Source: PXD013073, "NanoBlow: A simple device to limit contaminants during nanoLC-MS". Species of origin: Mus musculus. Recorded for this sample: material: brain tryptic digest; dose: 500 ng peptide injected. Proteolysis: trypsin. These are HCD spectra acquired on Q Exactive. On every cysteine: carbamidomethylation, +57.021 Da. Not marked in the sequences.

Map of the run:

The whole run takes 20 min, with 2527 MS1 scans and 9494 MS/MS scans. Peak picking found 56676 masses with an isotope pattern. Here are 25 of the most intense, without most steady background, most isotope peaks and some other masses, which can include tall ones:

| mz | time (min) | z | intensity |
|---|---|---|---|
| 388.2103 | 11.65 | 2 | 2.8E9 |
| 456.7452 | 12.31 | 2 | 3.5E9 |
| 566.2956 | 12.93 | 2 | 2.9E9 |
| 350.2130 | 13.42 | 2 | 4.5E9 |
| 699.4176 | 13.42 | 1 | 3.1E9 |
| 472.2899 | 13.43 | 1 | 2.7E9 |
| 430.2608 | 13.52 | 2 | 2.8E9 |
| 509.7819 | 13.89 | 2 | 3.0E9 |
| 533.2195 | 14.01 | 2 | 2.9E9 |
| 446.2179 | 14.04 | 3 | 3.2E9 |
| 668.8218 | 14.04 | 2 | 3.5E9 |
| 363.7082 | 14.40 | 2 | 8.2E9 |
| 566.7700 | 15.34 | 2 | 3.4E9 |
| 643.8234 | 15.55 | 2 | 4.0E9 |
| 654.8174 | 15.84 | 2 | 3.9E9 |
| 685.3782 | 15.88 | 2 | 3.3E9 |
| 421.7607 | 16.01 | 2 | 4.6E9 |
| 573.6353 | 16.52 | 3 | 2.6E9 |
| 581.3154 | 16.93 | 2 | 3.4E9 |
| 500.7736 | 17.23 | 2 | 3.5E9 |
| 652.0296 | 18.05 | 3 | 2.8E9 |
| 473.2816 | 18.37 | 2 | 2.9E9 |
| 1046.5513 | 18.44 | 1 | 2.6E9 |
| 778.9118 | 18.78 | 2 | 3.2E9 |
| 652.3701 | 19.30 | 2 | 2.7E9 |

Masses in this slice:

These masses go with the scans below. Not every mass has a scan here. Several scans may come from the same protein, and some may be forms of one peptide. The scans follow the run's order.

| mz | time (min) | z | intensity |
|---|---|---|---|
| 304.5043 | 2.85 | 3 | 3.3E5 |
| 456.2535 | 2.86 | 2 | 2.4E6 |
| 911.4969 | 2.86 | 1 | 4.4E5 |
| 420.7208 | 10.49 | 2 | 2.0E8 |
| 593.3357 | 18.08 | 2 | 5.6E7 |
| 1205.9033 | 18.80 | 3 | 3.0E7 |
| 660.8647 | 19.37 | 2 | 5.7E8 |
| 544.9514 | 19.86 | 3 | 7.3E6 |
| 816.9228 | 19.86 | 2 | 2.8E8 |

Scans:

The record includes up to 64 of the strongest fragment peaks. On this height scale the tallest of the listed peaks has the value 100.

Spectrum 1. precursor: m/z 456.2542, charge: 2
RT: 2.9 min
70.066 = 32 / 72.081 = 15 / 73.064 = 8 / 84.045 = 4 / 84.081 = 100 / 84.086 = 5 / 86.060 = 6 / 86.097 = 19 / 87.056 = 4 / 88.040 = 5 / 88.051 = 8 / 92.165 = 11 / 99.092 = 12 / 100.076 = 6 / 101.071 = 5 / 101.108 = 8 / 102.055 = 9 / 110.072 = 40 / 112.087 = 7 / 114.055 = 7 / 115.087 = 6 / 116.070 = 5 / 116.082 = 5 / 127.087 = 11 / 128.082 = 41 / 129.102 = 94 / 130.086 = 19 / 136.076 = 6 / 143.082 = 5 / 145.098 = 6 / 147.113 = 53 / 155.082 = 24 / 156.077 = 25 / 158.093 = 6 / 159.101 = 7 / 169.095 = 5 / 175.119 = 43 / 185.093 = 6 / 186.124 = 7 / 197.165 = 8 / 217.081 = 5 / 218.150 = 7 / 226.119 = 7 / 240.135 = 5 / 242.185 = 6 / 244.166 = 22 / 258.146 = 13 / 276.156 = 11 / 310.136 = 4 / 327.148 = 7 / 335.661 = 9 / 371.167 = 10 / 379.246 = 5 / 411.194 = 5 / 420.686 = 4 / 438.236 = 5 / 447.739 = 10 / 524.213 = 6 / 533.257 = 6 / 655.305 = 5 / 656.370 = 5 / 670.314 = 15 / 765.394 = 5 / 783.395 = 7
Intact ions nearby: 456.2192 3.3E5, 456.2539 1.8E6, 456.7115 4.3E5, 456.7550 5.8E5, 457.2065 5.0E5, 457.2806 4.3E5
Peptide call: KLHQEEK (98%)
Ions assigned:
| m/z | ion |
|---|---|
| 147.11 | y_1 |
| 276.16 | y_2 |
| 533.26 | y_4 |
| 670.31 | y_5 |
| 335.66 | y_5^2+ |
| 783.40 | y_6 |
| 242.19 | b_2 |
| 379.25 | b_3 |
| 765.39 | b_6 |
| 129.10 | y_1-H2O |
| 130.09 | y_1-NH3 |
| 258.15 | y_2-H2O |
| 327.15 | y_5-NH3^2+ |
| 101.11 | a_1 |
| 447.74 | precursor-NH3^2+ |
| 524.21 | internal HQEE |
| 84.05 | Imm-E-H2O |
| 84.08 | Imm-K-NH3 |
| 86.10 | Imm-L/I |
| 101.07 | Imm-Q |
| 102.06 | Imm-E |
| 110.07 | Imm-H |

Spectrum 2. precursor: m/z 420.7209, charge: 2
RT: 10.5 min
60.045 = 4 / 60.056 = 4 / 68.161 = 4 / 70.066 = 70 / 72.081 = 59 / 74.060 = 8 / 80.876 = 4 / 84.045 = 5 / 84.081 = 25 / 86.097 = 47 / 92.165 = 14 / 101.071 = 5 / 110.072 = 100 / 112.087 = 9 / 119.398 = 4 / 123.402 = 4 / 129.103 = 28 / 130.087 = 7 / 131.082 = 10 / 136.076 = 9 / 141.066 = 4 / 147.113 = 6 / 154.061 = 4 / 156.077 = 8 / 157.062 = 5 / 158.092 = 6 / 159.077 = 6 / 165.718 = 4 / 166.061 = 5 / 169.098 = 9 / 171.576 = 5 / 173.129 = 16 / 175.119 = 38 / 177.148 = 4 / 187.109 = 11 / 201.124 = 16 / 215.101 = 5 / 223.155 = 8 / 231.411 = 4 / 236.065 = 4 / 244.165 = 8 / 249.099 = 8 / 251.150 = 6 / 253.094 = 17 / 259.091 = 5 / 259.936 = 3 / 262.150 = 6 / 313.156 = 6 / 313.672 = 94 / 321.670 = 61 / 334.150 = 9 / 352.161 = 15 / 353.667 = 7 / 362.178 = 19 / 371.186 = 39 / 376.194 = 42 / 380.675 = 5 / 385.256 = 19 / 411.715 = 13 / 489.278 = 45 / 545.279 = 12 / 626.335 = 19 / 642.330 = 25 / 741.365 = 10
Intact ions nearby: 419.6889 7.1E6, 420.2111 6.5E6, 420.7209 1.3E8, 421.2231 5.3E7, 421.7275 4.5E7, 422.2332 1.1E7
Peptide call: VDHINSR (99%)
Ions assigned:
| m/z | ion |
|---|---|
| 175.12 | y_1 |
| 262.15 | y_2 |
| 376.19 | y_3 |
| 489.28 | y_4 |
| 626.34 | y_5 |
| 313.67 | y_5^2+ |
| 741.37 | y_6 |
| 371.19 | y_6^2+ |
| 215.10 | b_2 |
| 352.16 | b_3 |
| 158.09 | y_1-NH3 |
| 362.18 | y_6-H2O^2+ |
| 334.15 | b_3-H2O |
| 187.11 | a_2 |
| 411.72 | precursor-H2O^2+ |
| 223.16 | internal HI-CO |
| 251.15 | internal HI |
| 253.09 | internal DH |
| 60.05 | Imm-S |
| 72.08 | Imm-V |
| 86.10 | Imm-L/I |
| 110.07 | Imm-H |
| 112.09 | Imm-R-NH3 |

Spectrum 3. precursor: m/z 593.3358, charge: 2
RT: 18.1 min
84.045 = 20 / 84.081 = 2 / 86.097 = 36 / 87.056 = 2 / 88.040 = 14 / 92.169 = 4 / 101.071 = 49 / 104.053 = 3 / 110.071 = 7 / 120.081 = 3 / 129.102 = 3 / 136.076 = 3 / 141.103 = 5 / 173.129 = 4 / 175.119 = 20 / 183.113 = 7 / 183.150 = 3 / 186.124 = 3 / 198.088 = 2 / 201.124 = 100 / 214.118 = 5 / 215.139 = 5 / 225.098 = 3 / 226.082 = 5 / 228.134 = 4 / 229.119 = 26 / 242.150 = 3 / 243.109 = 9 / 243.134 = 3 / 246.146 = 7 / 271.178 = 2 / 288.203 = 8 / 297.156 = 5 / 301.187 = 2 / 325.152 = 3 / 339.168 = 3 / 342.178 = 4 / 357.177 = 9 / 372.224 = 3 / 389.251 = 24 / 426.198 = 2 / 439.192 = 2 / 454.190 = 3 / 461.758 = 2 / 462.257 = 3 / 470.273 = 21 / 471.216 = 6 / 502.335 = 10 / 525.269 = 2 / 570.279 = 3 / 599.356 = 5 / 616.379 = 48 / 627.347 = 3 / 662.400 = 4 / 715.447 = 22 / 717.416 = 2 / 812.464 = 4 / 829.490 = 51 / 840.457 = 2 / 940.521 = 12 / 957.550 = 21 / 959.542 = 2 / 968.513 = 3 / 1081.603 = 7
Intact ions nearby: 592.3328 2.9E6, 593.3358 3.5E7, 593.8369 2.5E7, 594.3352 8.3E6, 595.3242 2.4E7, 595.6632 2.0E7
Peptide call: DLQNVNITLR (99%)
Ions assigned:
| m/z | ion |
|---|---|
| 175.12 | y_1 |
| 288.20 | y_2 |
| 389.25 | y_3 |
| 502.34 | y_4 |
| 616.38 | y_5 |
| 715.45 | y_6 |
| 829.49 | y_7 |
| 957.55 | y_8 |
| 229.12 | b_2 |
| 357.18 | b_3 |
| 471.22 | b_4 |
| 271.18 | y_2-NH3 |
| 372.22 | y_3-NH3 |
| 599.36 | y_5-NH3 |
| 812.46 | y_7-NH3 |
| 940.52 | y_8-NH3 |
| 470.27 | y_8-H2O^2+ |
| 339.17 | b_3-H2O |
| 454.19 | b_4-NH3 |
| 88.04 | a_1 |
| 201.12 | a_2 |
| 186.12 | internal NV-CO |
| 214.12 | internal NV |
| 215.14 | internal IT |
| 228.13 | internal NI |
| 242.15 | internal LQ |
| 243.11 | internal QN |
| 342.18 | internal QNV |
| 84.05 | Imm-Q-NH3 |
| 86.10 | Imm-L/I |
| 87.06 | Imm-N |
| 101.07 | Imm-Q |

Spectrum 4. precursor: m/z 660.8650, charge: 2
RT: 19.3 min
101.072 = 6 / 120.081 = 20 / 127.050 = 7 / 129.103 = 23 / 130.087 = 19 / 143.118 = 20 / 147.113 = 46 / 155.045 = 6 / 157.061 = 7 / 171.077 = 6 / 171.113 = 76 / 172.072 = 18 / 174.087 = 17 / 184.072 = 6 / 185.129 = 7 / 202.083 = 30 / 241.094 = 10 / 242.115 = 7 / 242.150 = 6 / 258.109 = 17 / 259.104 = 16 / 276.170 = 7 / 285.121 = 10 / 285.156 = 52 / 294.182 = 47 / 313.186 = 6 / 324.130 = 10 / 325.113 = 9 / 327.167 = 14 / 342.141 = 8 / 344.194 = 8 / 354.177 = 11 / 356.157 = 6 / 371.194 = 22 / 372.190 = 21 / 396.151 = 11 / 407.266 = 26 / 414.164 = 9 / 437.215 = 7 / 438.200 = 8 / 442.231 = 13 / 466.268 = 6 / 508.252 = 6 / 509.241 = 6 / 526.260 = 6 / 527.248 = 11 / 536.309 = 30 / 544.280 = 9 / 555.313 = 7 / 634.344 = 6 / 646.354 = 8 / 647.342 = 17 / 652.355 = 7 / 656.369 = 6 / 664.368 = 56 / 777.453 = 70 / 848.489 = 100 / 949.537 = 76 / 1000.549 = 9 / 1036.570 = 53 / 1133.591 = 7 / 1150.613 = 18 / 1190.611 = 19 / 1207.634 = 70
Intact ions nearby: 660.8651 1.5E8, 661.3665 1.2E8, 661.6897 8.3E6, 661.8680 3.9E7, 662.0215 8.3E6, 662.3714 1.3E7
Peptide call: ISKQEAQELFK (99%)
Ions assigned:
| m/z | ion |
|---|---|
| 147.11 | y_1 |
| 294.18 | y_2 |
| 407.27 | y_3 |
| 536.31 | y_4 |
| 664.37 | y_5 |
| 1207.63 | y_10 |
| 129.10 | y_1-H2O |
| 130.09 | y_1-NH3 |
| 276.17 | y_2-H2O |
| 646.35 | y_5-H2O |
| 647.34 | y_5-NH3 |
| 1190.61 | y_10-NH3 |
| 652.36 | precursor-NH3^2+ |
| 344.19 | internal SKQ |
| 371.19 | internal QEL |
| 442.23 | internal AQEL |
| 101.07 | Imm-Q |
| 120.08 | Imm-F |

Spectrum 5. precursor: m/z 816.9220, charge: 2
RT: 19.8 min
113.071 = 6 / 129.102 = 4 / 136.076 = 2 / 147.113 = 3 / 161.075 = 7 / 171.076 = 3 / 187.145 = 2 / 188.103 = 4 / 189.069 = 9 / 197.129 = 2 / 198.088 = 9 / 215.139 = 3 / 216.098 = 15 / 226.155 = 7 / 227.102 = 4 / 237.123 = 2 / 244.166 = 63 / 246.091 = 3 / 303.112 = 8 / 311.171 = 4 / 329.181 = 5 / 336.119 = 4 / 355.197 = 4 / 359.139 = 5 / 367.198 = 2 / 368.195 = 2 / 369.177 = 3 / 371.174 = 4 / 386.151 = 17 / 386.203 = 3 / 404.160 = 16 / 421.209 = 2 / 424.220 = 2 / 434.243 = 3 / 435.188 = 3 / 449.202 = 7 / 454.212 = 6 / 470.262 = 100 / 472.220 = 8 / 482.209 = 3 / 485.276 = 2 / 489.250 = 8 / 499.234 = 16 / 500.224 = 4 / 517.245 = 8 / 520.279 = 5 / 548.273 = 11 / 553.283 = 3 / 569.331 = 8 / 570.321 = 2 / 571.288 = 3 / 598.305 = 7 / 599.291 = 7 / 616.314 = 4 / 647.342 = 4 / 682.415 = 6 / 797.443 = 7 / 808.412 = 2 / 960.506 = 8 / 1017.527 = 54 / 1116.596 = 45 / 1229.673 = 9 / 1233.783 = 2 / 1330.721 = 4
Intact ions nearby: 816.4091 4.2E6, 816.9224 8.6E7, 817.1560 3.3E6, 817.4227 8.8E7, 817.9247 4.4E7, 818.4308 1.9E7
Peptide call: GMNTLVGYDLVPEPK (99%)
Ions assigned:
| m/z | ion |
|---|---|
| 147.11 | y_1 |
| 244.17 | y_2 |
| 470.26 | y_4 |
| 569.33 | y_5 |
| 682.42 | y_6 |
| 797.44 | y_7 |
| 960.51 | y_8 |
| 1017.53 | y_9 |
| 1116.60 | y_10 |
| 1229.67 | y_11 |
| 1330.72 | y_12 |
| 189.07 | b_2 |
| 303.11 | b_3 |
| 404.16 | b_4 |
| 517.25 | b_5 |
| 616.31 | b_6 |
| 129.10 | y_1-H2O |
| 226.16 | y_2-H2O |
| 355.20 | y_3-H2O |
| 386.15 | b_4-H2O |
| 499.23 | b_5-H2O |
| 598.31 | b_6-H2O |
| 599.29 | b_6-NH3 |
| 161.08 | a_2 |
| 489.25 | a_5 |
| 808.41 | precursor-NH3^2+ |
| 187.15 | internal TL-CO |
| 188.10 | internal NT-CO |
| 197.13 | internal VP |
| 198.09 | internal NT-H2O |
| 215.14 | internal TL |
| 216.10 | internal NT |
| 227.10 | internal PE |
| 246.09 | internal MN |
| 311.17 | internal NTL-H2O |
| 329.18 | internal NTL |
| 336.12 | internal GYD |
| 435.19 | internal VGYD |
| 449.20 | internal GYDL |
| 136.08 | Imm-Y |

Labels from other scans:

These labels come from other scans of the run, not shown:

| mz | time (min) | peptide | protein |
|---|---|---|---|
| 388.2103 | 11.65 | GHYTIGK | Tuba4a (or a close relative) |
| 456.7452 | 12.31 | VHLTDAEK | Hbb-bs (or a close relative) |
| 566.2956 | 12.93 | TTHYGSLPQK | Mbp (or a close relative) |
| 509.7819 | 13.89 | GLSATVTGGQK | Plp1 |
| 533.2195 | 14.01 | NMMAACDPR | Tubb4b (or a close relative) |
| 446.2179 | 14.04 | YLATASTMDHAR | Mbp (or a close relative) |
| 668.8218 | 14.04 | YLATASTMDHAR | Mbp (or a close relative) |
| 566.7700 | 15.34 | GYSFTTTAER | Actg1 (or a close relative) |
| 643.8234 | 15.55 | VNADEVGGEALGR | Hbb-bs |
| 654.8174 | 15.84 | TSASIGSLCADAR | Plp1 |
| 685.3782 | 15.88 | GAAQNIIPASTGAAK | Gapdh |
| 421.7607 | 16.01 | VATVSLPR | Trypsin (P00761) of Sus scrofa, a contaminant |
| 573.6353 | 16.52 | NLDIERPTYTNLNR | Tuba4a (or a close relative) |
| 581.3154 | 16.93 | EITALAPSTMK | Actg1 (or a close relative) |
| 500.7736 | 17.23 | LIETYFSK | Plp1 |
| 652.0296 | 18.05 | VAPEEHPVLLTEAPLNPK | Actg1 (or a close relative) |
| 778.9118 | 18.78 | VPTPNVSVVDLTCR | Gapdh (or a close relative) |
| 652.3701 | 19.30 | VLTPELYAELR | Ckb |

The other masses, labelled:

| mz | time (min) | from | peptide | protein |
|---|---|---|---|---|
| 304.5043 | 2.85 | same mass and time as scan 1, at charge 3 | KLHQEEK | Septin6 |
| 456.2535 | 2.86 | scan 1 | KLHQEEK | Septin6 |
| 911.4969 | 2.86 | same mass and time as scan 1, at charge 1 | KLHQEEK | Septin6 |
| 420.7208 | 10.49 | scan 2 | VDHINSR | Eno2 |
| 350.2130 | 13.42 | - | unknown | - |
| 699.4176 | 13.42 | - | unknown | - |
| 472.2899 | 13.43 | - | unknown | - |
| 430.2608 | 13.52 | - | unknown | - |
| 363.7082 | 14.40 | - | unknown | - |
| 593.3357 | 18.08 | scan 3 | DLQNVNITLR | Phb1 |
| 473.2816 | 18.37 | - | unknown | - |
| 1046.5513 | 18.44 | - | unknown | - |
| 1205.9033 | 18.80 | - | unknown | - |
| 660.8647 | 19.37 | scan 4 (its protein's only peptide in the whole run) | ISKQEAQELFK | Crnkl1 (rests on one peptide) |
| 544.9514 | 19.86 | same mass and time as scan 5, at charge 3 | GMNTLVGYDLVPEPK | Cox5a |
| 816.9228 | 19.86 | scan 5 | GMNTLVGYDLVPEPK | Cox5a |